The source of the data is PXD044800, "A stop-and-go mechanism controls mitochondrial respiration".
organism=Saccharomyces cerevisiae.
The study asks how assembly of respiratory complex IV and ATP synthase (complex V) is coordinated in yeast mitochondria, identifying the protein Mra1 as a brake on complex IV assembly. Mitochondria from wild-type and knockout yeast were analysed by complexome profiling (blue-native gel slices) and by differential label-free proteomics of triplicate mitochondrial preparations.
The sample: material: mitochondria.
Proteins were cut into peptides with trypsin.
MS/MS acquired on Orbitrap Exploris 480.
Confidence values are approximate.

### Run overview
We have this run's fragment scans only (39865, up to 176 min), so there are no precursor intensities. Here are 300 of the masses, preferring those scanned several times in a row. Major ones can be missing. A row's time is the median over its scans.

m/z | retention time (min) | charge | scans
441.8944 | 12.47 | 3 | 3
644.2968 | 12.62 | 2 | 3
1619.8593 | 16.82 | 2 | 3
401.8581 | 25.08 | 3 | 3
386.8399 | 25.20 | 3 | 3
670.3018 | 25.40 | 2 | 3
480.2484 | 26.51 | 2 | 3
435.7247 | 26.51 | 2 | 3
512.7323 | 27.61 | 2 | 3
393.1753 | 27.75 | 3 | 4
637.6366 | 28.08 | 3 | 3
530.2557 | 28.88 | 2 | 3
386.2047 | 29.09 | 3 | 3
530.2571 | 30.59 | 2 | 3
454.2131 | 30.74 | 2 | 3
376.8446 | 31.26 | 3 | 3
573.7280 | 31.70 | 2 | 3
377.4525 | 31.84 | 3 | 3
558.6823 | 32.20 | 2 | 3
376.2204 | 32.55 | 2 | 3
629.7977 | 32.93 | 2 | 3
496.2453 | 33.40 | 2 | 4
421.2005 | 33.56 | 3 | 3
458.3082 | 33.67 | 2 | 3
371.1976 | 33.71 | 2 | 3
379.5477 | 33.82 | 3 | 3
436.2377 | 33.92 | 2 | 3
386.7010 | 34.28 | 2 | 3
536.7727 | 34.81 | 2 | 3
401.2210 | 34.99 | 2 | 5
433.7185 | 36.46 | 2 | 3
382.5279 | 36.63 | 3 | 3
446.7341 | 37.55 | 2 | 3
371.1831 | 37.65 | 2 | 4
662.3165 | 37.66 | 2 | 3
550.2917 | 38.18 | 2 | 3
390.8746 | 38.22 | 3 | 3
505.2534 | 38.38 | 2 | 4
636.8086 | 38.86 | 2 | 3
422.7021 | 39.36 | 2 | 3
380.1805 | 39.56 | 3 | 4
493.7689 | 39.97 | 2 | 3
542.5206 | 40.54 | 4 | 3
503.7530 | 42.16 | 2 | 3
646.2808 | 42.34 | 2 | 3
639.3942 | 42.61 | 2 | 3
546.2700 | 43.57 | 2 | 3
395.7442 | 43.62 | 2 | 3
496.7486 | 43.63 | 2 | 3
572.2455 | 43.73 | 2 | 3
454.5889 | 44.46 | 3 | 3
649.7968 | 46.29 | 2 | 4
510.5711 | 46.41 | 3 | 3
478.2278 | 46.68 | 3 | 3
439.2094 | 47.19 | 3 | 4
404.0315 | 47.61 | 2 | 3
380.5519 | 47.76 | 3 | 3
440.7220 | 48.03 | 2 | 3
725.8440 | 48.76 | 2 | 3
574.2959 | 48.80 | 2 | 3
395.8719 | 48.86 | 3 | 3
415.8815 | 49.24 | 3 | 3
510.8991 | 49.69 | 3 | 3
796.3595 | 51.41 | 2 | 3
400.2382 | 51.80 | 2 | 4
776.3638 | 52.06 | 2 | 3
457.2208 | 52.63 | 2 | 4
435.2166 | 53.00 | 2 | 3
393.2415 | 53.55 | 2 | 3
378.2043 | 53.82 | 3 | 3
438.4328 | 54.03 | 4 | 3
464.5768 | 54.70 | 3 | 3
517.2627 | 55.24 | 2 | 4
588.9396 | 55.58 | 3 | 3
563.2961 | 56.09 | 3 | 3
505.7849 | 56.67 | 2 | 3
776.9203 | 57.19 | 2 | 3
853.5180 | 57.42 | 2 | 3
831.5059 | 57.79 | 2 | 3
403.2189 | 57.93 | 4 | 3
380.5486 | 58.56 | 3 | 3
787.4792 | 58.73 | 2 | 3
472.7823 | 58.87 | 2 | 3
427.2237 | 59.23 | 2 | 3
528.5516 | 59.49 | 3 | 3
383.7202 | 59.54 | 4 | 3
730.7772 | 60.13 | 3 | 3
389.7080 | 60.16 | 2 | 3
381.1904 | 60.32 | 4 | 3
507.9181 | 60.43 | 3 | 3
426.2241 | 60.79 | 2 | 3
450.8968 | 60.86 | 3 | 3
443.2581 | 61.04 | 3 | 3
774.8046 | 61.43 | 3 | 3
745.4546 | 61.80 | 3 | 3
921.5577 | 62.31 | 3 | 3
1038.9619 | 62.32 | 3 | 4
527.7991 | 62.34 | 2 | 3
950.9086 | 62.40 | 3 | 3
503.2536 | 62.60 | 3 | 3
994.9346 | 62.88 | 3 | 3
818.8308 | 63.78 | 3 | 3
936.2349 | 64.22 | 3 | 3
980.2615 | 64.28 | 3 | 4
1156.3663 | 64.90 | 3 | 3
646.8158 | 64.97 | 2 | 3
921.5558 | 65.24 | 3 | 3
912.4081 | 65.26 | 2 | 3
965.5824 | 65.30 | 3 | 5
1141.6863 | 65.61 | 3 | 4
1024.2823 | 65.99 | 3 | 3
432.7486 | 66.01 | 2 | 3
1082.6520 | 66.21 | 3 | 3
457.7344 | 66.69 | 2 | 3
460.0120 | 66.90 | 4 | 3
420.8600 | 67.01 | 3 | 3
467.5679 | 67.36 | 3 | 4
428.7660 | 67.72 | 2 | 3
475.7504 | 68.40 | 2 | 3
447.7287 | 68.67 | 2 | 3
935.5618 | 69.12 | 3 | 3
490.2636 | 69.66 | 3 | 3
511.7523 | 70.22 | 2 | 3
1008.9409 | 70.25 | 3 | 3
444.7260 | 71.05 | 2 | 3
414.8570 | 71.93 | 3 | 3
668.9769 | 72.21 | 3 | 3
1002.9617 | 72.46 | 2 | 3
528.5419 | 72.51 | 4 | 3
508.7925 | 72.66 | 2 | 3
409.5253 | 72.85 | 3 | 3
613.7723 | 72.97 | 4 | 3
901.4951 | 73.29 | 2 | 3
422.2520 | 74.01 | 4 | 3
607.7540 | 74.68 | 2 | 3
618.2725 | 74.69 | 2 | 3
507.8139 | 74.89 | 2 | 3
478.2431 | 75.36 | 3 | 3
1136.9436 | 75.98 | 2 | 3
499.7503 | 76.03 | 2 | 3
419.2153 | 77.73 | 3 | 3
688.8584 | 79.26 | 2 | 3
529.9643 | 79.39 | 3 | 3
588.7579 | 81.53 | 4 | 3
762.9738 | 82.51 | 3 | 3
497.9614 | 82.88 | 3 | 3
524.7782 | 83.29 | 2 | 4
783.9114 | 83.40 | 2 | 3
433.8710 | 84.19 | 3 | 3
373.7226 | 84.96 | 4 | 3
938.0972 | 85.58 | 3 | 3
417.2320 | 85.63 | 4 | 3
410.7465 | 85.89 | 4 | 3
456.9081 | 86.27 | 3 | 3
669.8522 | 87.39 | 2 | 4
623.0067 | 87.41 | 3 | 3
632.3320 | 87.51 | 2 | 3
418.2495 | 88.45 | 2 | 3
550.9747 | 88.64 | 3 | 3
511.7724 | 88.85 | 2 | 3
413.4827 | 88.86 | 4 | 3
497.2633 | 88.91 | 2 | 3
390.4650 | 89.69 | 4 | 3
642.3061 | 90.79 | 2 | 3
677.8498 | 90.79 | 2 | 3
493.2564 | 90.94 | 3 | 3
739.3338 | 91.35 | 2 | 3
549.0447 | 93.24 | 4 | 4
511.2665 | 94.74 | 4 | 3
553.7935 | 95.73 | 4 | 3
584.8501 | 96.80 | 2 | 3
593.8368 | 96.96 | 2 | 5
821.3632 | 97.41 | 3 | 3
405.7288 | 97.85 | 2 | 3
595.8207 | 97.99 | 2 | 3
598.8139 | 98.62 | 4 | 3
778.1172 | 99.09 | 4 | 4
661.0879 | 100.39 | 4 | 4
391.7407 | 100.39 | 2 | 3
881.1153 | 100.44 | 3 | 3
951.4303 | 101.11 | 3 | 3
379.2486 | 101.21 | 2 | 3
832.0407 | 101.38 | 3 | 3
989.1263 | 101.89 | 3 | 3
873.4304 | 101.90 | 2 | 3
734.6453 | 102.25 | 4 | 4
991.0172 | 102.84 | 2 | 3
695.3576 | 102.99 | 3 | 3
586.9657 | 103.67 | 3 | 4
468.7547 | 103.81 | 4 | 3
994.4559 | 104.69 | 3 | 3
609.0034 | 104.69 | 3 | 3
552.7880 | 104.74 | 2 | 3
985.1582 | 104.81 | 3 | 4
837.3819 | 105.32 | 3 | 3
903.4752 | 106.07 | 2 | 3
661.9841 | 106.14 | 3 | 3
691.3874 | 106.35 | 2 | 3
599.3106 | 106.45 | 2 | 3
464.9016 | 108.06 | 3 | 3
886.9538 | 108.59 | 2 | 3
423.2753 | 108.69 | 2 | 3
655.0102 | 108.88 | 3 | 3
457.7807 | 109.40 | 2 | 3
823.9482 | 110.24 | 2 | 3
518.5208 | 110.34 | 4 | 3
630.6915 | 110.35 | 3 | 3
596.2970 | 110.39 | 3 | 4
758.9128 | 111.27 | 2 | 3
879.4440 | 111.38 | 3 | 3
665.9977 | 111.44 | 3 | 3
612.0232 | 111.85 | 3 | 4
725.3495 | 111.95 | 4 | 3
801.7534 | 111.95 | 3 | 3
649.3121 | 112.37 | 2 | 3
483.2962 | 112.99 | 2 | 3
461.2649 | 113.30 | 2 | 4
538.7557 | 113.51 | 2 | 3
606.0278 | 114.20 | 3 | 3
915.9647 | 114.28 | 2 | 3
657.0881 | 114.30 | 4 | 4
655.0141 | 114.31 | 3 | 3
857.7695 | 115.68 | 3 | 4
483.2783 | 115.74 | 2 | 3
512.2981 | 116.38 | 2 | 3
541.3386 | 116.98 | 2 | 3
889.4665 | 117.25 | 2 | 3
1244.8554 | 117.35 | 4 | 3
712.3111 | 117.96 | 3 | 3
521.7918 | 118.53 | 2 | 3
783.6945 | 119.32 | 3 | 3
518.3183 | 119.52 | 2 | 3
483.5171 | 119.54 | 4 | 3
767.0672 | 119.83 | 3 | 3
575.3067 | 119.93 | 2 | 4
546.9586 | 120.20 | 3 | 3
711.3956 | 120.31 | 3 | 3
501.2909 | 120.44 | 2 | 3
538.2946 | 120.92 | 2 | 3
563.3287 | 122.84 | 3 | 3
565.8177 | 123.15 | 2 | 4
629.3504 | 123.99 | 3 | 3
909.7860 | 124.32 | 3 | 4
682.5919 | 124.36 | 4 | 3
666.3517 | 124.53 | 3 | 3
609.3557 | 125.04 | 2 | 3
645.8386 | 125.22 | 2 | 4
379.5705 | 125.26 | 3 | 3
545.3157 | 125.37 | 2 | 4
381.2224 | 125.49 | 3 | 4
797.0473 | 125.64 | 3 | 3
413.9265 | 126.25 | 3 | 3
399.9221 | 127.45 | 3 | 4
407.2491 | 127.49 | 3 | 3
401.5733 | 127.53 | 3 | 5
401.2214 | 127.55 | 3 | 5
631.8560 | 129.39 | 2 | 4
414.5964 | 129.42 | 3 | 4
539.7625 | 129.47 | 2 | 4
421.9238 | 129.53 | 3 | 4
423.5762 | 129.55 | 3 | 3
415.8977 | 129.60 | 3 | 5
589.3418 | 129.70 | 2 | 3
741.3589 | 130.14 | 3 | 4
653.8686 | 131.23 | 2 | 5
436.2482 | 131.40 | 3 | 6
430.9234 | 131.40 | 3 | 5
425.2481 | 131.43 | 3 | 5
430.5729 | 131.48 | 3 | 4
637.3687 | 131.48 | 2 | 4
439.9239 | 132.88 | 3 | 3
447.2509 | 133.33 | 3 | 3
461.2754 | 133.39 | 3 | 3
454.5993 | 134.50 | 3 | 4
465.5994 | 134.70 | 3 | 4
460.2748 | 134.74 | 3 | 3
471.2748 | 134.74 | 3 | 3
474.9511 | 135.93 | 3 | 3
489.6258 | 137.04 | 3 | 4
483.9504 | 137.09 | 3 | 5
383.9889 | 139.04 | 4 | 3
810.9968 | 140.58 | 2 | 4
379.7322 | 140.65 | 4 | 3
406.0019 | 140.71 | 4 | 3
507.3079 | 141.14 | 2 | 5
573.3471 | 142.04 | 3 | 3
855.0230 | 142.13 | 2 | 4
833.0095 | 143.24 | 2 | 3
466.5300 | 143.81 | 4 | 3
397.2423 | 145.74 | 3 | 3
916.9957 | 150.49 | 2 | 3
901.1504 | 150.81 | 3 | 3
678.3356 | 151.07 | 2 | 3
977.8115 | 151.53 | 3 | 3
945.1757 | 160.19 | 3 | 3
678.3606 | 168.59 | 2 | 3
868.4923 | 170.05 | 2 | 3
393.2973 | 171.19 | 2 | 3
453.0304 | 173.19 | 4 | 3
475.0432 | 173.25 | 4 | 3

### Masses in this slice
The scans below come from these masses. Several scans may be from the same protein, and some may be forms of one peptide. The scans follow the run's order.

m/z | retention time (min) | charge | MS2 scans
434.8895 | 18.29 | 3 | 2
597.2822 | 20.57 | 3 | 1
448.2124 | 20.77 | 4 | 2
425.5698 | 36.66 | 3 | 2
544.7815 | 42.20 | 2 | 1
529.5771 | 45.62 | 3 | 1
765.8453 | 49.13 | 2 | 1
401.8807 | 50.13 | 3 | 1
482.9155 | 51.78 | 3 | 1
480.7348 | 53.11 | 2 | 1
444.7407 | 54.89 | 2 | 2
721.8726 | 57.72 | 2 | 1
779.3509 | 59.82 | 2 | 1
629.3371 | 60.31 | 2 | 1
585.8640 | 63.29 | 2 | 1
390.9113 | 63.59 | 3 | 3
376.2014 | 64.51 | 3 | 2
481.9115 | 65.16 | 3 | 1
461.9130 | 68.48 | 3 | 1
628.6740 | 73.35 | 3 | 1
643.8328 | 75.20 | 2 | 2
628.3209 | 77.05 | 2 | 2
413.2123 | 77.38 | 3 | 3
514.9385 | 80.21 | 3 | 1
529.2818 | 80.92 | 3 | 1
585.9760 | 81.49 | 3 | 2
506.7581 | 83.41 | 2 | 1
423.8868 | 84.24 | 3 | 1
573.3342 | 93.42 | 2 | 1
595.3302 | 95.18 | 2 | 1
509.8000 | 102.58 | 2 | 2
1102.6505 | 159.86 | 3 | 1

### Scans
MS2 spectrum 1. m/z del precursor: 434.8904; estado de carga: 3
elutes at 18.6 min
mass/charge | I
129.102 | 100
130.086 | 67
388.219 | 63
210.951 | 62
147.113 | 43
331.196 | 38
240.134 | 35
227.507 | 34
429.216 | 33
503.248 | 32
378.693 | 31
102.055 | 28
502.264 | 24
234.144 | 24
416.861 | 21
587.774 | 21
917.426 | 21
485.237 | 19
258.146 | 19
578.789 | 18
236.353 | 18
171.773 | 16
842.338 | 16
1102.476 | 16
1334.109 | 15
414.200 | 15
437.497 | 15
Sequences that fit:
  KEKEE[Methyl]E[Methyl]NGPSK: doubtful
  KEKE[Methyl]EE[Methyl]NGPSK: doubtful
  KEKE[Methyl]E[Methyl]ENGPSK: doubtful
Protein: Mitochondrial inner membrane m-AAA protease component YTA12 (YTA12, P40341)
Peak assignments, taking the likeliest candidate: 102.055 imm(E), 129.102 y1-H2O, 130.086 y1-NH3, 147.113 y1, 234.144 y2, 240.134 b2-H2O, 258.146 b2, 331.196 y3, 388.219 y4, 429.216 prec-NH3(3+), 485.237 y5-NH3, 502.264 y5, 578.789 b10(2+), 587.774 y10(2+), 917.426 y8

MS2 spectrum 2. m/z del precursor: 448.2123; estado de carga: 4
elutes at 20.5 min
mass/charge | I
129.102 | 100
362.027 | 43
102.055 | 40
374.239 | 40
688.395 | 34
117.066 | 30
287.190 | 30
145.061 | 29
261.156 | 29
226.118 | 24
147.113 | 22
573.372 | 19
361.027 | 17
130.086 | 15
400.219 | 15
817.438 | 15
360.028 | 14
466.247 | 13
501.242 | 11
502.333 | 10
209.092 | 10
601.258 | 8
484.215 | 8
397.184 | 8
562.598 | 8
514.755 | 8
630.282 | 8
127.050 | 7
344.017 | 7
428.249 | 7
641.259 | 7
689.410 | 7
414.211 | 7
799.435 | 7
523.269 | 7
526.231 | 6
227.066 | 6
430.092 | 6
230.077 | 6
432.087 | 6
Sequences that fit:
  SGNKNEDNNEDAKLNK: confident
Protein: Mitochondrial inner membrane m-AAA protease component YTA12 (YTA12, P40341)
Peak assignments: 102.055 imm(E), 117.066 a2, 127.050 b2-H2O, 129.102 y1-H2O, 130.086 y1-NH3, 145.061 b2, 147.113 y1, 230.077 internal DN, 261.156 y2, 287.190 y5(2+), 374.239 y3, 400.219 y7-H2O(2+), 414.211 internal GNKN, 428.249 internal DAKL, 466.247 y8(2+), 484.215 b5-NH3, 501.242 b5, 502.333 y4, 514.755 y9-NH3(2+), 523.269 y9(2+), 573.372 y5, 630.282 b6, 688.395 y6, 799.435 y7-H2O, 817.438 y7

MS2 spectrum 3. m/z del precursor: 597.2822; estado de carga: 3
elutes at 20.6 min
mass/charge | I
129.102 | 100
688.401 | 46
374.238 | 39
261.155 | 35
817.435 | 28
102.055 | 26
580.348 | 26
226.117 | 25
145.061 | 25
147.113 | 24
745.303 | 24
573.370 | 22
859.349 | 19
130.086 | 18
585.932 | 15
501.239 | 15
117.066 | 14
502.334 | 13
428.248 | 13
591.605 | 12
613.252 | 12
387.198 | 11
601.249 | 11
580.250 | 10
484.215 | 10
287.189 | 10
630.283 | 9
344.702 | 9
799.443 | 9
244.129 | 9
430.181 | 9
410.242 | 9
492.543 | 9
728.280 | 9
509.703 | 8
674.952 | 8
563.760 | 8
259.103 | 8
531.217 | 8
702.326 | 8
The same neutral mass as scan 2, in a different charge state and at about the same time. Recurring here: that scan's y1, y2, y3, y4, y5, y5(2+), y6 and y7.
Sequences that fit:
  SGNKNEDNNEDAKLNK: confident
Protein: Mitochondrial inner membrane m-AAA protease component YTA12 (YTA12, P40341)
Peak assignments: 102.055 imm(E), 117.066 a2, 129.102 y1-H2O, 130.086 y1-NH3, 145.061 b2, 147.113 y1, 244.129 y2-NH3, 259.103 b3, 261.155 y2, 287.189 y5(2+), 344.702 y6(2+), 374.238 y3, 387.198 b4, 428.248 internal DAKL, 430.181 b8(2+), 484.215 b5-NH3, 501.239 b5, 502.334 y4, 573.370 y5, 591.605 prec-NH3(3+), 613.252 b6-NH3, 630.283 b6, 688.401 y6, 702.326 y12(2+), 728.280 b7-NH3, 745.303 b7, 817.435 y7, 859.349 b8

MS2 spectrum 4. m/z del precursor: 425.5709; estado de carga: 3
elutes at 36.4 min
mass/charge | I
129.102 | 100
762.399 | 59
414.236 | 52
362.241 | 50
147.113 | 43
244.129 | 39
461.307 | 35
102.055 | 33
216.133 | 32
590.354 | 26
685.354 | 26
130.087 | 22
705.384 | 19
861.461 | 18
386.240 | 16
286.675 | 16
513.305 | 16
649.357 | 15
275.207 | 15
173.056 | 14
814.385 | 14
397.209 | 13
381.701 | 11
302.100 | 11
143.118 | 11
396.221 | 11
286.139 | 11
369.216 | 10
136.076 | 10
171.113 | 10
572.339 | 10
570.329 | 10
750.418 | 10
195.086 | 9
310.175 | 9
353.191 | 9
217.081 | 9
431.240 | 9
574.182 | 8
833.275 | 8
Sequences that fit:
  KDGIVGDEVSKK: confident
Protein: Peroxisomal membrane protein PEX14 (PEX14, P53112)
Peak assignments: 102.055 imm(E), 129.102 y1-H2O, 130.087 y1-NH3, 143.118 internal GI-CO, 147.113 y1, 171.113 internal GI, 173.056 internal DG, 216.133 a2, 244.129 b2, 275.207 y2, 286.139 internal DGI, 286.675 y5-H2O(2+), 302.100 internal GDE, 353.191 y6(2+), 362.241 y3, 381.701 y7(2+), 386.240 a4, 396.221 b4-H2O, 397.209 b4-NH3, 414.236 b4, 431.240 y8(2+), 461.307 y4, 513.305 b5, 570.329 b6, 572.339 y5-H2O, 590.354 y5, 685.354 b7, 705.384 y6, 762.399 y7, 814.385 b8, 861.461 y8

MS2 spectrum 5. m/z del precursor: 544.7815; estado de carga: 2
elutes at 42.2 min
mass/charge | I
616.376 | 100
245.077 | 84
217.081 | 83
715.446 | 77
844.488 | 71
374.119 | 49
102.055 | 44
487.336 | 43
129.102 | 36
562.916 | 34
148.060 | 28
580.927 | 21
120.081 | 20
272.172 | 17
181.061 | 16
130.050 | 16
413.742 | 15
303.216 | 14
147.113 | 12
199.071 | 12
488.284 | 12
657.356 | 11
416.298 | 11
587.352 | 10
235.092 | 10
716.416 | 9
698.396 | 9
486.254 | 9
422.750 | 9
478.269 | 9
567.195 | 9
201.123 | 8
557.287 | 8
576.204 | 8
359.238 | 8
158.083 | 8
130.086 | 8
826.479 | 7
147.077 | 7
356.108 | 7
Sequences that fit:
  DEEVEAIRK: confident
Protein: Mitochondrial inner membrane m-AAA protease component YTA12 (YTA12, P40341)
Peak assignments: 102.055 imm(E), 129.102 y1-H2O, 130.086 y1-NH3, 147.113 y1, 217.081 a2, 245.077 b2, 303.216 y2, 356.108 b3-H2O, 374.119 b3, 413.742 y7-H2O(2+), 416.298 y3, 422.750 y7(2+), 478.269 y8-H2O(2+), 487.336 y4, 616.376 y5, 715.446 y6, 826.479 y7-H2O, 844.488 y7

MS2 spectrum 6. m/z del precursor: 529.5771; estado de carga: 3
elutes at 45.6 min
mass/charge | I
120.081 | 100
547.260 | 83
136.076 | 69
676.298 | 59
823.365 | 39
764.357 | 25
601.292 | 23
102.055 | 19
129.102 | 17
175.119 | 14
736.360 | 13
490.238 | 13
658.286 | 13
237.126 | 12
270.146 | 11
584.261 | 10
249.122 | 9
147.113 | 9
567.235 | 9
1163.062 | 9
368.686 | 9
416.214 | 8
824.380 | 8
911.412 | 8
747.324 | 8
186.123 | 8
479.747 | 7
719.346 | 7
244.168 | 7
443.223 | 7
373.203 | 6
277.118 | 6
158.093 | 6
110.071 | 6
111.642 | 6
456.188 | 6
Sequences that fit:
  TK[Carbamidomethyl]EQGYFEGNNSR: tentative
  [Carbamidomethyl]-TKEQGYFEGNNSR: doubtful
Protein: Mitochondrial inner membrane m-AAA protease component YTA12 (YTA12, P40341), if the peptide is right
Peak assignments, taking the likeliest candidate: 102.055 imm(E), 120.081 imm(F), 136.076 imm(Y), 158.093 y1-NH3, 175.119 y1, 249.122 internal FE-CO, 270.146 b2-NH3, 277.118 internal FE, 416.214 b3, 443.223 internal K[Carbamidomethyl]EQ, 490.238 y4, 547.260 y5, 584.261 b5-NH3, 601.292 b5, 658.286 y6-H2O, 676.298 y6, 736.360 a6, 747.324 b6-NH3, 764.357 b6, 823.365 y7, 911.412 b7

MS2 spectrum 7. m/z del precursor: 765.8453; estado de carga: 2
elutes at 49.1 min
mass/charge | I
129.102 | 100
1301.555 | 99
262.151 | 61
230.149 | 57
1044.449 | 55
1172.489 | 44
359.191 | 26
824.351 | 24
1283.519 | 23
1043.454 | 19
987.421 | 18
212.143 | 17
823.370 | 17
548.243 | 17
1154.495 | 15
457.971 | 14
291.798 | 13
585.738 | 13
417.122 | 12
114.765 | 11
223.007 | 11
Sequences that fit:
  TKEQGYFEGNN[Deamidated]SR: fairly confident
Protein: Mitochondrial inner membrane m-AAA protease component YTA12 (YTA12, P40341)
Peak assignments: 212.143 b2-H2O, 230.149 b2, 262.151 y2, 359.191 b3, 548.243 y5, 824.351 y7, 987.421 y8, 1044.449 y9, 1154.495 b10, 1172.489 y10, 1283.519 y11-H2O, 1301.555 y11

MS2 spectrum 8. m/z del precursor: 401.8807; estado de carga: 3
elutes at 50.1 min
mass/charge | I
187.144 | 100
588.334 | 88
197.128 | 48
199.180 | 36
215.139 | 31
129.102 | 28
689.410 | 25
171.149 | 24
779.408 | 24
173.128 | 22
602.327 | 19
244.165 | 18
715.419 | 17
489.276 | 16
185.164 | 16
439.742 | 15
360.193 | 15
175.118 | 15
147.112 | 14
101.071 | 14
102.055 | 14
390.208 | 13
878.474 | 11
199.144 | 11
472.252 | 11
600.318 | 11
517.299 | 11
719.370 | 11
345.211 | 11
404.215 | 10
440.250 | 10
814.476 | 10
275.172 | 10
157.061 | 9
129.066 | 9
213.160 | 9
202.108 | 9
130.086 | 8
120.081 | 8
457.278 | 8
Sequences that fit:
  EIEIAM[Oxidation]KEPK: fairly confident
Protein: Peroxisomal membrane protein PEX14 (PEX14, P53112)
Peak assignments: 102.055 a1, 129.102 y1-H2O, 130.086 y1-NH3, 147.112 y1, 215.139 a2, 244.165 y2, 360.193 y6(2+), 472.252 y8-H2O(2+), 719.370 y6

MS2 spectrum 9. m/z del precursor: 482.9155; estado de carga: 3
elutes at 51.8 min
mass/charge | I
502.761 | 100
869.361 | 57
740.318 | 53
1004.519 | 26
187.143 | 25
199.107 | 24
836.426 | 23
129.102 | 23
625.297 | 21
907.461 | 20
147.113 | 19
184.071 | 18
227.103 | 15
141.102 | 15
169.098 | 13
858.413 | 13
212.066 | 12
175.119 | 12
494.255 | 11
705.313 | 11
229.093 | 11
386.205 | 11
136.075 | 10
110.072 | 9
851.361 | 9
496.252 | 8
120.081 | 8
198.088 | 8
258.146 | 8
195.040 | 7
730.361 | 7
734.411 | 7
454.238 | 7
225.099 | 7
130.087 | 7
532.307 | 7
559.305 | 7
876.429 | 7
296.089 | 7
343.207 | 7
Sequences that fit:
  NNTIPANW[Trp->Kynurenin]KEQK: fairly confident
Protein: Mitochondrial inner membrane m-AAA protease component YTA12 (YTA12, P40341)
Peak assignments: 129.102 y1-H2O, 130.087 y1-NH3, 141.102 internal PA-CO, 147.113 y1, 169.098 internal PA, 212.066 b2-NH3, 229.093 b2, 258.146 y2-NH3, 386.205 y3-H2O, 454.238 y7(2+), 502.761 y8(2+), 532.307 y4, 559.305 y9(2+), 836.426 y6, 907.461 y7, 1004.519 y8

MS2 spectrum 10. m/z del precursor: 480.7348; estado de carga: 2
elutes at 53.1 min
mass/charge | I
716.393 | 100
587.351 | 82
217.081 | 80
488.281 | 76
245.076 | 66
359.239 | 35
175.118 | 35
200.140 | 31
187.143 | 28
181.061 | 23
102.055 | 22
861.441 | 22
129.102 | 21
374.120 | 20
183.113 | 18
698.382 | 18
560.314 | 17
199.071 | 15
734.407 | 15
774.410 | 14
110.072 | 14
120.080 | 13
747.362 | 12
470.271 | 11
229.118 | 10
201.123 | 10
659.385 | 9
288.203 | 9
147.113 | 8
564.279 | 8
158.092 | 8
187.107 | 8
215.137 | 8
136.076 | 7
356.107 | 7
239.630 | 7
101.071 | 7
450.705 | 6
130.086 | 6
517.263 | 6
Against scan 5, this peptide measures about 128.09 Da lighter. Recurring here: scan 5's b2 and b3. Shifted by that mass: scan 5's y2 to 175.118 (y1 here), y3 to 288.203 (y2 here), y4 to 359.239 (y3 here), y5 to 488.281 (y4 here), y6 to 587.351 (y5 here).
Sequences that fit:
  DEEVEAIR: confident
Protein: Mitochondrial inner membrane m-AAA protease component YTA12 (YTA12, P40341)
Peak assignments: 102.055 imm(E), 158.092 y1-NH3, 175.118 y1, 201.123 internal EV-CO, 217.081 a2, 229.118 internal EV, 245.076 b2, 288.203 y2, 356.107 b3-H2O, 359.239 y3, 374.120 b3, 470.271 y4-H2O, 488.281 y4, 587.351 y5, 698.382 y6-H2O, 716.393 y6

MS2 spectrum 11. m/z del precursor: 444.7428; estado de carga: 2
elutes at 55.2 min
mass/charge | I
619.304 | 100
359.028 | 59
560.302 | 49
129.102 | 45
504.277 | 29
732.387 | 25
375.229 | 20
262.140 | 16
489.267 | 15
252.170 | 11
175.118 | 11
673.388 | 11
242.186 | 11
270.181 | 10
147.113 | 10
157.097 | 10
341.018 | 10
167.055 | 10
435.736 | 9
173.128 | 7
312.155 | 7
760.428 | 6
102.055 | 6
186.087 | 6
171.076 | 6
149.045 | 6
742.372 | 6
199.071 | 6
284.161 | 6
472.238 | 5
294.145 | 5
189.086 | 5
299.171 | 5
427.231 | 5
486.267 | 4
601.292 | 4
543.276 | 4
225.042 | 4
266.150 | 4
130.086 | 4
Sequences that fit:
  [Formyl]-KIDESIR: leaning
  K[Formyl]IDESIR: doubtful
Protein: Mitochondrial inner membrane m-AAA protease component YTA12 (YTA12, P40341)
Peak assignments, taking the likeliest candidate: 102.055 imm(E), 129.102 a1, 157.097 b1, 175.118 y1, 242.186 a2, 252.170 b2-H2O, 270.181 b2, 435.736 prec-H2O(2+), 486.267 y4-H2O, 504.277 y4, 619.304 y5, 732.387 y6

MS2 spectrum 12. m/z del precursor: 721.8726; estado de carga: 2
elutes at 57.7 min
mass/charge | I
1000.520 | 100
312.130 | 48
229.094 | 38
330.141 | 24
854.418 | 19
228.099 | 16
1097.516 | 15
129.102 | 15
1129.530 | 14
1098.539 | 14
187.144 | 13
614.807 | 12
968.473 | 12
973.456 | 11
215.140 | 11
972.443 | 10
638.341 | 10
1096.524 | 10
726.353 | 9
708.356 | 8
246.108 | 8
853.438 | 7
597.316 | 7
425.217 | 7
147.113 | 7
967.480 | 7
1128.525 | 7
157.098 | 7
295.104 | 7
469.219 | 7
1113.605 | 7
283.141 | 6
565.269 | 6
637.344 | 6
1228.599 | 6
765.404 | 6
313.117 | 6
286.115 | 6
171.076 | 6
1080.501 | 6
Relative to scan 9, the neutral mass is about 3.99 Da lighter. Shared peaks include scan 9's b2 and y1. Shifted by that mass: scan 9's y8 to 1000.520.
Sequences that fit:
  NNTIPANWKEQK: fairly confident
Protein: Mitochondrial inner membrane m-AAA protease component YTA12 (YTA12, P40341)
Peak assignments: 129.102 y1-H2O, 147.113 y1, 187.144 internal TI-CO, 215.140 internal TI, 229.094 b2, 283.141 internal PAN, 312.130 b3-H2O, 313.117 b3-NH3, 330.141 b3, 425.217 b4-H2O, 469.219 internal PANW, 597.316 internal PANWK, 726.353 internal PANWKE, 1000.520 y8, 1113.605 y9

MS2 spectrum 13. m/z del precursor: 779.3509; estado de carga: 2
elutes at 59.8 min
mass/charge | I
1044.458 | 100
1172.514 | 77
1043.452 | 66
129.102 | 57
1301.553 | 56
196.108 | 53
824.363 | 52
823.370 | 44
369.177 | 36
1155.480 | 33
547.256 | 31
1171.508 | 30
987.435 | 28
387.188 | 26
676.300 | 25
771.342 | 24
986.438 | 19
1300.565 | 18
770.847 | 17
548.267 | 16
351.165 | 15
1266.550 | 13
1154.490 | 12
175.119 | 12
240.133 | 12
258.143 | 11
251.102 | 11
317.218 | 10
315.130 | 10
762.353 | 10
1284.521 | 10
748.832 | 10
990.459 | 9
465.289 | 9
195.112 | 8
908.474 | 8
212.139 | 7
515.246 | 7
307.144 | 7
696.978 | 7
Sequences that fit:
  [Formyl]-TKEQGYFEGNNSR: leaning
  TK[Formyl]EQGYFEGNNSR: doubtful
  T[Formyl]KEQGYFEGNNSR: doubtful
Protein: Mitochondrial inner membrane m-AAA protease component YTA12 (YTA12, P40341)
Peak assignments, taking the likeliest candidate: 175.119 y1, 240.133 b2-H2O, 258.143 b2, 315.130 internal EQG, 369.177 b3-H2O, 387.188 b3, 515.246 b4, 547.256 y5, 676.300 y6, 823.370 y7, 986.438 y8, 1043.452 y9, 1154.490 y10-NH3, 1171.508 y10, 1300.565 y11

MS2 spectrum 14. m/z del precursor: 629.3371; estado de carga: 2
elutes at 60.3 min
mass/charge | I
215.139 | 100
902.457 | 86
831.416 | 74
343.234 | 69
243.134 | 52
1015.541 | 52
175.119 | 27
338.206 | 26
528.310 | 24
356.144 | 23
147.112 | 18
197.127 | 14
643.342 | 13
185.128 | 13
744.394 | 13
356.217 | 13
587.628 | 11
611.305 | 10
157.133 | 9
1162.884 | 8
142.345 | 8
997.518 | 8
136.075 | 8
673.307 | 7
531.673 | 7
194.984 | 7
Sequences that fit:
  EILASTDGQPVK: confident
Protein: Mitochondrial import inner membrane translocase subunit TIM54 (TIM54, P47045)
Peak assignments: 147.112 y1, 157.133 internal LA-CO, 185.128 internal LA, 197.127 internal PV, 215.139 a2, 243.134 b2, 338.206 b3-H2O, 343.234 y3, 356.217 b3, 528.310 y5, 643.342 y6, 744.394 y7, 831.416 y8, 902.457 y9, 997.518 y10-H2O, 1015.541 y10

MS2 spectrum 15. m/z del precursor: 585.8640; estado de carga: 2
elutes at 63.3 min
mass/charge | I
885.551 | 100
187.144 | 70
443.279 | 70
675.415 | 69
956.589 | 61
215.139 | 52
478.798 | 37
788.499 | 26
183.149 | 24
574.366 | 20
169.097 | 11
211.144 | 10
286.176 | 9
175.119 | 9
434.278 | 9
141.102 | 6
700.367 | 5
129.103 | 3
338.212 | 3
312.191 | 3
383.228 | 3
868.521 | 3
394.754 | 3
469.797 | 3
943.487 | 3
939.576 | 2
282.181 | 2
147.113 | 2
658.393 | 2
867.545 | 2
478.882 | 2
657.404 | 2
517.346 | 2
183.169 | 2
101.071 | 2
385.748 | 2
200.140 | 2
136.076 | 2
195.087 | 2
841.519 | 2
Sequences that fit:
  TIAPITGTIKR: confident
Protein: Cytochrome c oxidase subunit 9, mitochondrial (COX9, P07255)
Peak assignments: 141.102 internal AP-CO, 169.097 internal AP, 175.119 y1, 183.149 internal PI-CO, 187.144 a2, 211.144 internal PI, 215.139 b2, 282.181 internal IAP, 286.176 b3, 312.191 internal PIT, 338.212 y6(2+), 383.228 b4, 385.748 y7-H2O(2+), 394.754 y7(2+), 434.278 y8-H2O(2+), 443.279 y8(2+), 469.797 y9-H2O(2+), 478.798 y9(2+), 517.346 y4, 574.366 y5, 657.404 y6-H2O, 658.393 y6-NH3, 675.415 y6, 788.499 y7, 867.545 y8-H2O, 868.521 b9, 885.551 y8, 956.589 y9

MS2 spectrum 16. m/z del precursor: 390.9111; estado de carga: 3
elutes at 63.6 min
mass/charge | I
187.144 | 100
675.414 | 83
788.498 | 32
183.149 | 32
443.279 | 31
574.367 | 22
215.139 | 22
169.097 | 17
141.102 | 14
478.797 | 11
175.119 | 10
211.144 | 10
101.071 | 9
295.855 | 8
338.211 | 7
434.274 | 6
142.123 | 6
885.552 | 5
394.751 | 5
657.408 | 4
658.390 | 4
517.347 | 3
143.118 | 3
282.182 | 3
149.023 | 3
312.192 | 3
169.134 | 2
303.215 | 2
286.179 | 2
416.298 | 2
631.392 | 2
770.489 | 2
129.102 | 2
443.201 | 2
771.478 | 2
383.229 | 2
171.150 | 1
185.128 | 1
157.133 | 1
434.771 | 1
Same neutral mass as scan 15, at another charge and at about the same time. Recurring here: that scan's y5, y6, y6(2+), y7, y7(2+), y8, y8(2+) and y9(2+).
Sequences that fit:
  TIAPITGTIKR: confident
Protein: Cytochrome c oxidase subunit 9, mitochondrial (COX9, P07255)
Peak assignments: 141.102 internal AP-CO, 157.133 internal IA-CO, 169.097 internal AP, 175.119 y1, 183.149 internal PI-CO, 185.128 internal IA, 187.144 a2, 211.144 internal PI, 215.139 b2, 282.182 internal IAP, 286.179 b3, 295.855 y8(3+), 303.215 y2, 312.192 internal PIT, 338.211 y6(2+), 383.229 b4, 394.751 y7(2+), 416.298 y3, 434.274 y8-H2O(2+), 434.771 y8-NH3(2+), 443.279 y8(2+), 478.797 y9(2+), 517.347 y4, 574.367 y5, 657.408 y6-H2O, 658.390 y6-NH3, 675.414 y6, 770.489 y7-H2O, 771.478 y7-NH3, 788.498 y7, 885.552 y8

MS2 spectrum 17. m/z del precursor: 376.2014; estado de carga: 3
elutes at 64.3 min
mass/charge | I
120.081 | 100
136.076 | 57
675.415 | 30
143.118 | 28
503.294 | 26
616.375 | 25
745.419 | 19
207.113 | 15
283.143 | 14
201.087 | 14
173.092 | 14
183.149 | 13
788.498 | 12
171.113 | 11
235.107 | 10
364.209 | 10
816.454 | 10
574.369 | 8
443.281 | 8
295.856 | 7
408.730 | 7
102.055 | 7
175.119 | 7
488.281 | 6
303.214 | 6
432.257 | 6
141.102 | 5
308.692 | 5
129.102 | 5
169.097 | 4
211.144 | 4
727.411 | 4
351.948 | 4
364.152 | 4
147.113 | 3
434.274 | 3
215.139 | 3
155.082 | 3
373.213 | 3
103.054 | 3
Sequences that fit:
  FYAELAERK: confident
Protein: Cytochrome c oxidase subunit 9, mitochondrial (COX9, P07255)
Peak assignments: 102.055 imm(E), 120.081 imm(F), 129.102 y1-H2O, 136.076 imm(Y), 147.113 y1, 173.092 internal AE-CO, 201.087 internal AE, 207.113 internal YA-CO, 235.107 internal YA, 283.143 a2, 303.214 y2, 308.692 y5(2+), 364.152 internal YAE, 364.209 y6-H2O(2+), 373.213 y6(2+), 408.730 y7(2+), 432.257 y3, 503.294 y4, 616.375 y5, 727.411 y6-H2O, 745.419 y6, 816.454 y7

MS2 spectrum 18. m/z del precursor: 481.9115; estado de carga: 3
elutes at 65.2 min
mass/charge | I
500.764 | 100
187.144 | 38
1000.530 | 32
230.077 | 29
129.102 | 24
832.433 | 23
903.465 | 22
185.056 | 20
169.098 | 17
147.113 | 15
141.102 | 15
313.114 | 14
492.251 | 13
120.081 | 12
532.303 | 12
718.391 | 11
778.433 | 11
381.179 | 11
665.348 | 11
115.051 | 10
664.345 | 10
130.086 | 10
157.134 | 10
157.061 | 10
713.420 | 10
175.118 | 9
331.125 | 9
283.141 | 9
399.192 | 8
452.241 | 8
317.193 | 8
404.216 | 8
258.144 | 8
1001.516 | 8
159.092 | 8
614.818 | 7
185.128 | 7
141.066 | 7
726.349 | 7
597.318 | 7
Against scan 12, this peptide measures about 0.98 Da heavier. Recurring here: that scan's y1 and y8. Moved by the same mass: that scan's b2 to 230.077, b3 to 331.125.
Sequences that fit:
  NN[Deamidated]TIPANWKEQK: leaning
  N[Deamidated]NTIPANWKEQK: doubtful
Protein: Mitochondrial inner membrane m-AAA protease component YTA12 (YTA12, P40341)
Peak assignments, taking the likeliest candidate: 129.102 y1-H2O, 130.086 y1-NH3, 141.102 internal PA-CO, 147.113 y1, 159.092 imm(W), 169.098 internal PA, 230.077 b2, 258.144 y2-NH3, 283.141 internal PAN, 313.114 b3-H2O, 331.125 b3, 404.216 y3, 452.241 y7(2+), 492.251 y8-NH3(2+), 500.764 y8(2+), 532.303 y4, 597.318 internal PANWK, 665.348 y11(2+), 718.391 y5, 726.349 b7, 832.433 y6, 903.465 y7, 1000.530 y8

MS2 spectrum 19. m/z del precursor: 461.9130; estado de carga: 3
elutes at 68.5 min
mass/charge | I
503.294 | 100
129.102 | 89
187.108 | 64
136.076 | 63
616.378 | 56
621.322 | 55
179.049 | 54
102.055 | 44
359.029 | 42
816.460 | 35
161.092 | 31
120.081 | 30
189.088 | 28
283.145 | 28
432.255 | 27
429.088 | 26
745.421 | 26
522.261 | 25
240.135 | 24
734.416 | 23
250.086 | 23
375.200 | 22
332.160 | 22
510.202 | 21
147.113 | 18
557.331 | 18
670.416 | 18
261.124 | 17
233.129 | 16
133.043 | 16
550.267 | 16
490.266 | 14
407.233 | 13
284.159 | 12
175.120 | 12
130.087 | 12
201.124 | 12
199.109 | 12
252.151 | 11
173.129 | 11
Against scan 17, the neutral mass is about 257.13 Da heavier. The peaks in common include that scan's y1, y3, y4, y5, y6 and y7.
Sequences that fit:
  EKFYAELAERK: confident
Protein: Cytochrome c oxidase subunit 9, mitochondrial (COX9, P07255)
Peak assignments: 102.055 a1, 120.081 imm(F), 129.102 y1-H2O, 130.087 y1-NH3, 136.076 imm(Y), 147.113 y1, 240.135 b2-H2O, 252.151 y4(2+), 432.255 y3, 490.266 y8(2+), 503.294 y4, 550.267 b4-H2O, 616.378 y5, 745.421 y6, 816.460 y7

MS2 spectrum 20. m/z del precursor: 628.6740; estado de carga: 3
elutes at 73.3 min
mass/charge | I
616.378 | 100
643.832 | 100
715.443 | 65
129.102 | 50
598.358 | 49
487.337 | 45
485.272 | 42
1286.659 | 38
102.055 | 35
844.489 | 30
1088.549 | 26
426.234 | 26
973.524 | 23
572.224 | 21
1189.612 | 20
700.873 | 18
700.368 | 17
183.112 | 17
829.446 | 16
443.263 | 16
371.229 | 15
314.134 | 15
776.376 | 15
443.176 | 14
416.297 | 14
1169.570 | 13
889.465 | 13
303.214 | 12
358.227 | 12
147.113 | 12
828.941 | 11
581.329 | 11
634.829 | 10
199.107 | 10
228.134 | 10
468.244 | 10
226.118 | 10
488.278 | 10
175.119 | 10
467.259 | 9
Relative to scan 5, the neutral mass is about 795.45 Da heavier. The peaks in common include scan 5's y1, y2, y3, y4, y5, y6 and y7. Shifted by that mass: scan 5's b3 to 1169.570 (b10 here).
Sequences that fit:
  LNKEIPTDEEVEAIRK: confident
Protein: Mitochondrial inner membrane m-AAA protease component YTA12 (YTA12, P40341)
Peak assignments: 102.055 imm(E), 129.102 y1-H2O, 147.113 y1, 199.107 internal PT, 228.134 b2, 303.214 y2, 314.134 internal PTD, 358.227 y6(2+), 371.229 internal KEI, 416.297 y3, 443.176 internal PTDE, 467.259 b4-H2O, 468.244 b4-NH3, 485.272 b4, 487.337 y4, 572.224 internal PTDEE, 581.329 b5-NH3, 598.358 b5, 616.378 y5, 634.829 b11(2+), 643.832 y11(2+), 700.368 y12(2+), 700.873 y12(2+)+i, 715.443 y6, 828.941 y14(2+), 829.446 y14(2+)+i, 844.489 y7, 973.524 y8, 1088.549 y9, 1169.570 b10, 1189.612 y10, 1286.659 y11

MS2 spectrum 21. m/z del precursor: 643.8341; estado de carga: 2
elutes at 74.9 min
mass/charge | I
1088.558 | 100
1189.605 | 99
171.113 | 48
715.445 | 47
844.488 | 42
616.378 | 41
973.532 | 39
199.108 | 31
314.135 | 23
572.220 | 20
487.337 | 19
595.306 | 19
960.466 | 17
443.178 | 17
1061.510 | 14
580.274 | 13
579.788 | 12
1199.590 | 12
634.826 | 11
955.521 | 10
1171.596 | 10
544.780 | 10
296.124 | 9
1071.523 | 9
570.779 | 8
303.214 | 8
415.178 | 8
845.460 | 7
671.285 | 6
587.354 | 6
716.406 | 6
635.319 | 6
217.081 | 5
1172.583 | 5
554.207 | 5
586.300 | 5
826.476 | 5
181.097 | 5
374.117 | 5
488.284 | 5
Compared with scan 5, the neutral mass is about 198.11 Da heavier. Shared peaks include scan 5's y2, y4, y5, y6 and y7. Shifted by that mass: that scan's b2 to 443.178 (b4 here), b3 to 572.220 (b5 here).
Sequences that fit:
  PTDEEVEAIRK: confident
Protein: Mitochondrial inner membrane m-AAA protease component YTA12 (YTA12, P40341)
Peak assignments: 171.113 a2, 181.097 b2-H2O, 199.108 b2, 217.081 internal TD, 296.124 b3-H2O, 303.214 y2, 314.135 b3, 374.117 internal DEE, 443.178 b4, 487.337 y4, 544.780 y9(2+), 554.207 b5-H2O, 570.779 b10(2+), 572.220 b5, 586.300 y10-H2O(2+), 595.306 y10(2+), 616.378 y5, 634.826 prec-H2O(2+), 635.319 prec-NH3(2+), 671.285 b6, 715.445 y6, 826.476 y7-H2O, 844.488 y7, 955.521 y8-H2O, 973.532 y8, 1071.523 y9-NH3, 1088.558 y9, 1171.596 y10-H2O, 1172.583 y10-NH3, 1189.605 y10

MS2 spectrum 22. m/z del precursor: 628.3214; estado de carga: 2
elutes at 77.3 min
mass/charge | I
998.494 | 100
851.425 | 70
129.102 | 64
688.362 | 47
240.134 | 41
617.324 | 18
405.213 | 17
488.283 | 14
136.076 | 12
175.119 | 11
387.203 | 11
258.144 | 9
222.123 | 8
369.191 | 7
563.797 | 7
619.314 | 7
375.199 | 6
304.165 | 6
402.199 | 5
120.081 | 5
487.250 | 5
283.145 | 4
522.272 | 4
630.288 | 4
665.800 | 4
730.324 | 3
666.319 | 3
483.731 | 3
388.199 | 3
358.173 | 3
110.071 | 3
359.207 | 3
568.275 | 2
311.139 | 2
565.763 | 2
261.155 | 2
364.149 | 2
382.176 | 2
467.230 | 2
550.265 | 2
Against scan 19, this peptide measures about 128.09 Da lighter. Shifted by that mass: that scan's y4 to 375.199 (y3 here), y5 to 488.283 (y4 here), y6 to 617.324 (y5 here), y7 to 688.362 (y6 here).
Sequences that fit:
  EKFYAELAER: confident
Protein: Cytochrome c oxidase subunit 9, mitochondrial (COX9, P07255)
Peak assignments: 120.081 imm(F), 136.076 imm(Y), 175.119 y1, 240.134 b2-H2O, 258.144 b2, 283.145 internal FY-CO, 311.139 internal FY, 358.173 y3-NH3, 364.149 internal YAE, 375.199 y3, 382.176 internal FYA, 387.203 b3-H2O, 405.213 b3, 488.283 y4, 550.265 b4-H2O, 563.797 y9(2+), 568.275 b4, 617.324 y5, 619.314 prec-H2O(2+), 688.362 y6, 851.425 y7, 998.494 y8

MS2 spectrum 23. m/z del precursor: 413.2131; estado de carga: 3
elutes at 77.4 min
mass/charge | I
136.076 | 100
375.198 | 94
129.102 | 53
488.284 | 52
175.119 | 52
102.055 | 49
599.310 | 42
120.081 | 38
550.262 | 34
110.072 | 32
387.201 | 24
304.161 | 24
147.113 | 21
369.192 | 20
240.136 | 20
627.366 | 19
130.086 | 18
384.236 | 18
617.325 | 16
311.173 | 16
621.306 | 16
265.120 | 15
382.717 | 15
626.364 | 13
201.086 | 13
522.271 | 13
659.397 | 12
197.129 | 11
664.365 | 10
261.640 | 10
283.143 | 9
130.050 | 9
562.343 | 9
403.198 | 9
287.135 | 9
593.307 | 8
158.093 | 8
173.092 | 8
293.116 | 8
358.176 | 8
Compared with scan 22, the neutral mass is about 18.01 Da lighter. Recurring here: that scan's y1, y3, y4 and y5. Moved by the same mass: that scan's b2 to 240.136, b3 to 387.201, b4 to 550.262.
Sequences that fit:
  [Glu->pyro-Glu]-EKFYAELAER: tentative
Protein: Cytochrome c oxidase subunit 9, mitochondrial (COX9, P07255), if the peptide is right
Peak assignments: 102.055 imm(E), 120.081 imm(F), 136.076 imm(Y), 158.093 y1-NH3, 173.092 internal AE-CO, 175.119 y1, 201.086 internal AE, 240.136 b2, 287.135 y2-NH3, 304.161 y2, 358.176 y3-NH3, 369.192 b3-H2O, 375.198 y3, 387.201 b3, 488.284 y4, 522.271 a4, 550.262 b4, 593.307 a5, 599.310 y5-H2O, 617.325 y5, 621.306 b5

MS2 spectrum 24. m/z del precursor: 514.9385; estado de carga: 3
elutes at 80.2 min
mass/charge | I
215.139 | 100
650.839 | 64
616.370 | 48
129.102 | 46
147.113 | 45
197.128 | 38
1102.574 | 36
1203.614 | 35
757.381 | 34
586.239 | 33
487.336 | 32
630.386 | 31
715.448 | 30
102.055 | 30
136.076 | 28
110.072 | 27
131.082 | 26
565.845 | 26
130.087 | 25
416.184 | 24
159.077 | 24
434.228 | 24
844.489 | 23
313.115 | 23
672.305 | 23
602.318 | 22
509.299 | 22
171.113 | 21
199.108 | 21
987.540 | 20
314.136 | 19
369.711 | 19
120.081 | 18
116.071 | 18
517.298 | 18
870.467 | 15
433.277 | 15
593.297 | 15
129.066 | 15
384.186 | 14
Against scan 21, the neutral mass is about 256.14 Da heavier. Shared peaks include scan 21's y4, y5, y6 and y7.
Sequences that fit:
  EIPTDE[Methyl]EVEAIRK: leaning
  EIPTD[Methyl]EEVEAIRK: doubtful
Protein: Mitochondrial inner membrane m-AAA protease component YTA12 (YTA12, P40341)
Peak assignments, taking the likeliest candidate: 102.055 a1, 129.102 y1-H2O, 130.087 y1-NH3, 147.113 y1, 171.113 internal PT-CO, 199.108 internal PT, 215.139 a2, 314.136 internal PTD, 434.228 y11(3+), 487.336 y4, 586.239 internal PTDE[Methyl]E, 602.318 y10(2+), 616.370 y5, 650.839 y11(2+), 715.448 y6, 844.489 y7, 987.540 y8, 1102.574 y9, 1203.614 y10

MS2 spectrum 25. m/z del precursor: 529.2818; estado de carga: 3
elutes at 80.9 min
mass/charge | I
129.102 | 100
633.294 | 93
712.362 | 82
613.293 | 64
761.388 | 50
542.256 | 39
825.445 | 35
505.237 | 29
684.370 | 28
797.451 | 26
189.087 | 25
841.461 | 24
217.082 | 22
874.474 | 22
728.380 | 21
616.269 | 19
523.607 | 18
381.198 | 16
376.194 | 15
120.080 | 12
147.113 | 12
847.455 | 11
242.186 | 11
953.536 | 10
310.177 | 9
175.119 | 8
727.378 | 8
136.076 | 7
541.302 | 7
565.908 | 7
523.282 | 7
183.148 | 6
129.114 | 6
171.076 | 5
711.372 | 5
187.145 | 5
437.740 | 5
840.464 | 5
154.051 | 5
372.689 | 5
Sequences that fit:
  [Formyl]-RLEDAVLKQESNR: leaning
Protein: Mitochondrial inner membrane m-AAA protease component YTA12 (YTA12, P40341), if the peptide is right
Peak assignments: 129.114 imm(R), 175.119 y1, 189.087 internal ES-CO, 217.082 internal ES, 242.186 internal LK, 372.689 y6-NH3(2+), 376.194 y3, 381.198 y6(2+), 437.740 y7(2+), 505.237 y4, 523.282 prec-H2O(3+), 523.607 prec-NH3(3+), 541.302 b9(2+), 542.256 b4, 613.293 b5, 616.269 y5-NH3, 633.294 y5, 684.370 a6, 712.362 b6, 761.388 y6, 797.451 a7, 825.445 b7, 874.474 y7, 953.536 b8

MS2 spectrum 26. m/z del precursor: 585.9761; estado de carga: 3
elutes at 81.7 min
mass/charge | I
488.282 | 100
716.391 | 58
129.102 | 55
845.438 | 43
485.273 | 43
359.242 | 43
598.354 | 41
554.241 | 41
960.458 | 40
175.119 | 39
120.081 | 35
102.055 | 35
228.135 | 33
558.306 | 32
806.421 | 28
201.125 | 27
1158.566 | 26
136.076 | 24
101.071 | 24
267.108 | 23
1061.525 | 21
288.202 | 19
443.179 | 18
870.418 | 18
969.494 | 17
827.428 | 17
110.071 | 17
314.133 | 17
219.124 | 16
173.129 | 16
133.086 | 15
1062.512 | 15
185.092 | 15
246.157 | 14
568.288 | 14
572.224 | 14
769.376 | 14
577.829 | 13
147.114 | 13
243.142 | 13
Against scan 20, this peptide measures about 128.09 Da lighter. Recurring here: scan 20's b2, b4 and b5. Moved by the same mass: scan 20's y2 to 175.119 (y1 here), y3 to 288.202 (y2 here), y4 to 359.242 (y3 here), y5 to 488.282 (y4 here), y7 to 716.391 (y6 here).
Sequences that fit:
  LNKEIPTDEEVEAIR: confident
Protein: Mitochondrial inner membrane m-AAA protease component YTA12 (YTA12, P40341)
Peak assignments: 102.055 imm(E), 175.119 y1, 228.135 b2, 243.142 b4(2+), 288.202 y2, 314.133 internal PTD, 359.242 y3, 443.179 internal PTDE, 485.273 b4, 488.282 y4, 572.224 internal PTDEE, 598.354 b5, 716.391 y6, 827.428 y7-H2O, 845.438 y7, 960.458 y8, 1061.525 y9, 1158.566 y10

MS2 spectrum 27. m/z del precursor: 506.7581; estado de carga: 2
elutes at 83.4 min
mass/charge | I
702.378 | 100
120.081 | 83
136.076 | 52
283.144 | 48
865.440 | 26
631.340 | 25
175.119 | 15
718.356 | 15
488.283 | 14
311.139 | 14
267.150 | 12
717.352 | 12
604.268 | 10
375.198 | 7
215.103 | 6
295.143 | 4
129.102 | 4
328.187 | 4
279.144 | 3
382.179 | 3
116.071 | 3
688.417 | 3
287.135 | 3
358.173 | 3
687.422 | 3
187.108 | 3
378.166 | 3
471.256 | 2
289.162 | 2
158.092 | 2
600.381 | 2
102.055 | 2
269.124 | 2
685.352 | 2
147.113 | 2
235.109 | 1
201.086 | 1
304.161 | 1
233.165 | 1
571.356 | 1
Against scan 22, the neutral mass is about 243.13 Da lighter. Recurring here: that scan's y1, y3 and y4.
Sequences that fit:
  FYAE[Methyl]LAER: fairly confident
Protein: Cytochrome c oxidase subunit 9, mitochondrial (COX9, P07255)
Peak assignments: 102.055 imm(E), 120.081 imm(F), 136.076 imm(Y), 158.092 y1-NH3, 175.119 y1, 187.108 internal AE[Methyl]-CO, 201.086 internal AE, 215.103 internal AE[Methyl], 235.109 internal YA, 283.144 a2, 287.135 y2-NH3, 304.161 y2, 311.139 b2, 328.187 internal AE[Methyl]L, 358.173 y3-NH3, 375.198 y3, 378.166 internal YAE[Methyl], 382.179 b3, 471.256 y4-NH3, 488.283 y4, 631.340 y5, 685.352 y6-NH3, 702.378 y6, 865.440 y7

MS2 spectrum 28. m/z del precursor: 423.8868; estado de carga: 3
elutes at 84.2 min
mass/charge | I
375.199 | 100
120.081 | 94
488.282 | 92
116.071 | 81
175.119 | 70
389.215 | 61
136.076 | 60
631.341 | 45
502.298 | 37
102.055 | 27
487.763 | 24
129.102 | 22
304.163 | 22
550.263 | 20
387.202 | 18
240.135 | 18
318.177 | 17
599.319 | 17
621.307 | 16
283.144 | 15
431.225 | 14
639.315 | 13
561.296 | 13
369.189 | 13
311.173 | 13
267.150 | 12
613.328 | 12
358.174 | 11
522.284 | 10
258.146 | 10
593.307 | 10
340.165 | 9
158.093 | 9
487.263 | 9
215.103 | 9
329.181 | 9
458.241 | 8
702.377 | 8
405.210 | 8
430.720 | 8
Compared with scan 22, this peptide measures about 14.01 Da heavier. Recurring here: that scan's b2, b3, y1, y3 and y4. Shifted by that mass: scan 22's y5 to 631.341, y6 to 702.377.
Sequences that fit:
  EKFYAE[Methyl]LAER: tentative
  EKFYAELAE[Methyl]R: doubtful
Protein: Cytochrome c oxidase subunit 9, mitochondrial (COX9, P07255)
Peak assignments, taking the likeliest candidate: 102.055 a1, 120.081 imm(F), 136.076 imm(Y), 158.093 y1-NH3, 175.119 y1, 215.103 internal AE[Methyl], 240.135 b2-H2O, 258.146 b2, 304.163 y2, 358.174 y3-NH3, 375.199 y3, 387.202 b3-H2O, 405.210 b3, 488.282 y4, 550.263 b4-H2O, 613.328 y5-H2O, 621.307 b5-H2O, 631.341 y5, 639.315 b5, 702.377 y6

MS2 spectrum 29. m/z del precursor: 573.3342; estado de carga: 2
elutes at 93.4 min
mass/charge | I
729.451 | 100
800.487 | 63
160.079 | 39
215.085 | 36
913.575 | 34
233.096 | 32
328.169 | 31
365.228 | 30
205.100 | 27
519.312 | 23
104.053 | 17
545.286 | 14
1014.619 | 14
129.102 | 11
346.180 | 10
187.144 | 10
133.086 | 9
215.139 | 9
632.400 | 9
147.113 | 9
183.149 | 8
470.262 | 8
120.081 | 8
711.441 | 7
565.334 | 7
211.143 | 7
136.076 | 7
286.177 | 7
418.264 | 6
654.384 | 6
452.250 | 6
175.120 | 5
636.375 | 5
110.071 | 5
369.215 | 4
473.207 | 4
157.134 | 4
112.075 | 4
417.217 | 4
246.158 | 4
Sequences that fit:
  MTIAPITGTIK: confident
Protein: Cytochrome c oxidase subunit 9, mitochondrial (COX9, P07255)
Peak assignments: 104.053 imm(M), 129.102 y1-H2O, 147.113 y1, 183.149 internal PI-CO, 187.144 internal TI-CO, 205.100 a2, 211.143 internal PI, 215.085 b2-H2O, 215.139 internal TI, 233.096 b2, 286.177 internal TIA, 328.169 b3-H2O, 346.180 b3, 365.228 y7(2+), 369.215 internal PITG, 417.217 b4, 418.264 y4, 470.262 internal PITGT, 519.312 y5, 632.400 y6, 711.441 y7-H2O, 729.451 y7, 800.487 y8, 913.575 y9, 1014.619 y10

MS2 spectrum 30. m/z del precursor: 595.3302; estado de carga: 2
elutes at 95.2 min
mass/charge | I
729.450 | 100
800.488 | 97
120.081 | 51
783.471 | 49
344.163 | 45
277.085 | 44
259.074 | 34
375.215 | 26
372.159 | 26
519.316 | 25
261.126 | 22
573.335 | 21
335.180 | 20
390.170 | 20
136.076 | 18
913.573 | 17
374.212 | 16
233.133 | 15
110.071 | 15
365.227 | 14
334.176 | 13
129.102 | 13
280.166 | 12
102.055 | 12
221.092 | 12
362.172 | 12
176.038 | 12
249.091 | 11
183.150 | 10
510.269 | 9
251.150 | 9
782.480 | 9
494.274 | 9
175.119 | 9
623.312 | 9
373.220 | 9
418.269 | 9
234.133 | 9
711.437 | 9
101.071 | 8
Compared with scan 29, this peptide measures about 43.99 Da heavier. Recurring here: that scan's y4, y5, y7, y7(2+), y8 and y9. Moved by the same mass: that scan's b2 to 277.085, b3 to 390.170.
Sequences that fit:
  [Formyl]-M[Oxidation]TIAPITGTIK: fairly confident
Protein: Cytochrome c oxidase subunit 9, mitochondrial (COX9, P07255)
Peak assignments: 129.102 y1-H2O, 176.038 b1, 249.091 a2, 259.074 b2-H2O, 277.085 b2, 362.172 a3, 365.227 y7(2+), 372.159 b3-H2O, 390.170 b3, 418.269 y4, 519.316 y5, 711.437 y7-H2O, 729.450 y7, 782.480 y8-H2O, 800.488 y8, 913.573 y9

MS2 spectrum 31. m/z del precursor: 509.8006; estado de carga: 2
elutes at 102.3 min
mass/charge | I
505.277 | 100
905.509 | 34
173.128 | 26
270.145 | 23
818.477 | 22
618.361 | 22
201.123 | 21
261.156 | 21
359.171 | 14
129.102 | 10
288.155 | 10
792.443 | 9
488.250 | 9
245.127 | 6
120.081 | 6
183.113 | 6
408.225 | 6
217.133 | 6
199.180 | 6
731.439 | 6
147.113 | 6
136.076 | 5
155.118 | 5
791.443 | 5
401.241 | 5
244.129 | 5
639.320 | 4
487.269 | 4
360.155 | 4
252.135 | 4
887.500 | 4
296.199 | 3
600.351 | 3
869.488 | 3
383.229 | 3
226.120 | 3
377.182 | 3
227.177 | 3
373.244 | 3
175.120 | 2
Sequences that fit:
  ISSLLPFNK: confident
Protein: Mitochondrial import inner membrane translocase subunit TIM54 (TIM54, P47045)
Peak assignments: 120.081 imm(F), 129.102 y1-H2O, 147.113 y1, 173.128 a2, 183.113 b2-H2O, 199.180 internal LL-CO, 201.123 b2, 217.133 internal PF-CO, 227.177 internal LL, 244.129 y2-NH3, 245.127 internal PF, 261.156 y2, 270.145 b3-H2O, 288.155 b3, 359.171 internal PFN, 373.244 a4, 383.229 b4-H2O, 401.241 b4, 408.225 y3, 487.269 y4-H2O, 488.250 y4-NH3, 505.277 y4, 618.361 y5, 731.439 y6, 818.477 y7, 887.500 y8-H2O, 905.509 y8

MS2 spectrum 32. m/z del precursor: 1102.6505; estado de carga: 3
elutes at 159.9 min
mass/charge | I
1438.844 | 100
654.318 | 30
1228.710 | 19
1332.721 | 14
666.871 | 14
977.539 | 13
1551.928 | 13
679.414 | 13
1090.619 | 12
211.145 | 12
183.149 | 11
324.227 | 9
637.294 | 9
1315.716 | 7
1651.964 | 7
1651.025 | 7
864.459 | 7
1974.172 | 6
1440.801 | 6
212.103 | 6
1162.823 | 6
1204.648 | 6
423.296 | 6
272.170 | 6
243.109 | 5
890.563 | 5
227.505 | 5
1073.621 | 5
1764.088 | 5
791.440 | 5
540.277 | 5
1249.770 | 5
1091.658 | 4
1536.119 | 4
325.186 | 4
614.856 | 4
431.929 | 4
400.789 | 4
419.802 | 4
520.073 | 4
Sequences that fit:
  NPNTNIPLLINQPLLVIPIPNLIGFTTIPR: fairly confident
Protein: Mitochondrial import inner membrane translocase subunit TIM54 (TIM54, P47045)
Peak assignments: 183.149 internal IP-CO, 211.145 internal IP, 212.103 b2, 243.109 internal NQ, 272.170 y2, 324.227 internal IPL, 325.186 internal NIP, 423.296 internal PLLV, 540.277 internal PNTNI, 614.856 y11(2+), 637.294 b6-NH3, 654.318 b6, 679.414 internal PLLINQ, 791.440 y7, 864.459 b8, 977.539 b9, 1090.619 b10, 1204.648 b11, 1228.710 y11, 1315.716 b12-NH3, 1332.721 b12, 1438.844 y13, 1551.928 y14, 1651.025 y15, 1764.088 y16

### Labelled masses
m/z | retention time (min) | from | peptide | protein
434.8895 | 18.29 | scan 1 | KEKEE[Methyl]E[Methyl]NGPSK (site uncertain) | YTA12
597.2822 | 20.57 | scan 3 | SGNKNEDNNEDAKLNK | YTA12
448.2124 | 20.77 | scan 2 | SGNKNEDNNEDAKLNK | YTA12
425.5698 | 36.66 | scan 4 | KDGIVGDEVSKK | PEX14
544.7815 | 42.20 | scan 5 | DEEVEAIRK | YTA12
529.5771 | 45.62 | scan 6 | TK[Carbamidomethyl]EQGYFEGNNSR (uncertain) | YTA12, if the peptide is right
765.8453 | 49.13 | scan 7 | TKEQGYFEGNN[Deamidated]SR | YTA12
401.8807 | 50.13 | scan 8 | EIEIAM[Oxidation]KEPK | PEX14
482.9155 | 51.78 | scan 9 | NNTIPANW[Trp->Kynurenin]KEQK | YTA12
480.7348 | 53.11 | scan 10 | DEEVEAIR | YTA12
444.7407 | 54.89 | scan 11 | [Formyl]-KIDESIR (site uncertain) | YTA12
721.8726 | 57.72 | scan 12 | NNTIPANWKEQK | YTA12
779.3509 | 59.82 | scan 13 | [Formyl]-TKEQGYFEGNNSR (site uncertain) | YTA12
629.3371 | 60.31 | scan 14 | EILASTDGQPVK | TIM54
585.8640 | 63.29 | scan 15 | TIAPITGTIKR | COX9
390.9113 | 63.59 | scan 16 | TIAPITGTIKR | COX9
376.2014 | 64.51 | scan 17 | FYAELAERK | COX9
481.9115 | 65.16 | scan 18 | NN[Deamidated]TIPANWKEQK (site uncertain) | YTA12
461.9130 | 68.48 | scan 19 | EKFYAELAERK | COX9
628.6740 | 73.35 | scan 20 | LNKEIPTDEEVEAIRK | YTA12
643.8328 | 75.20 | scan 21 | PTDEEVEAIRK | YTA12
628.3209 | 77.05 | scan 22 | EKFYAELAER | COX9
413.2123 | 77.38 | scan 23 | [Glu->pyro-Glu]-EKFYAELAER (uncertain) | COX9, if the peptide is right
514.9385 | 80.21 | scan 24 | EIPTDE[Methyl]EVEAIRK (site uncertain) | YTA12
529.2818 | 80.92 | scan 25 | [Formyl]-RLEDAVLKQESNR (uncertain) | YTA12, if the peptide is right
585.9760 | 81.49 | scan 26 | LNKEIPTDEEVEAIR | YTA12
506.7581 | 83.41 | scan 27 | FYAE[Methyl]LAER | COX9
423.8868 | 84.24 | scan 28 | EKFYAE[Methyl]LAER (site uncertain) | COX9
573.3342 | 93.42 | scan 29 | MTIAPITGTIK | COX9
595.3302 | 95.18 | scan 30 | [Formyl]-M[Oxidation]TIAPITGTIK | COX9
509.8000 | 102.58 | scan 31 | ISSLLPFNK | TIM54
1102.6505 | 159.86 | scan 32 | NPNTNIPLLINQPLLVIPIPNLIGFTTIPR | TIM54

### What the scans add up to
- Scans 1, 2, 3, 5, 7, 9, 10, 11, 12, 13, 18, 20, 21, 24 and 26: 11 peptides of Mitochondrial inner membrane m-AAA protease component YTA12 (YTA12, P40341). These scans cover residues 47-75, 86-97, 99-105, 124-134 and 140-152 of its 825 residues. Scans 6 and 25 may belong here too.
- Scans 4 and 8: 2 peptides of Peroxisomal membrane protein PEX14 (PEX14, P53112). These scans cover residues 46-67 of its 341 residues.
- Scans 14, 31 and 32: 3 peptides of Mitochondrial import inner membrane translocase subunit TIM54 (TIM54, P47045). These scans cover residues 146-157, 174-182 and 358-387 of its 478 residues.
- Scans 15, 16, 17, 19, 22, 27, 28, 29 and 30: 6 peptides of Cytochrome c oxidase subunit 9, mitochondrial (COX9, P07255). These scans cover residues 1-12 and 45-55 of its 59 residues. Scan 23 may belong here too.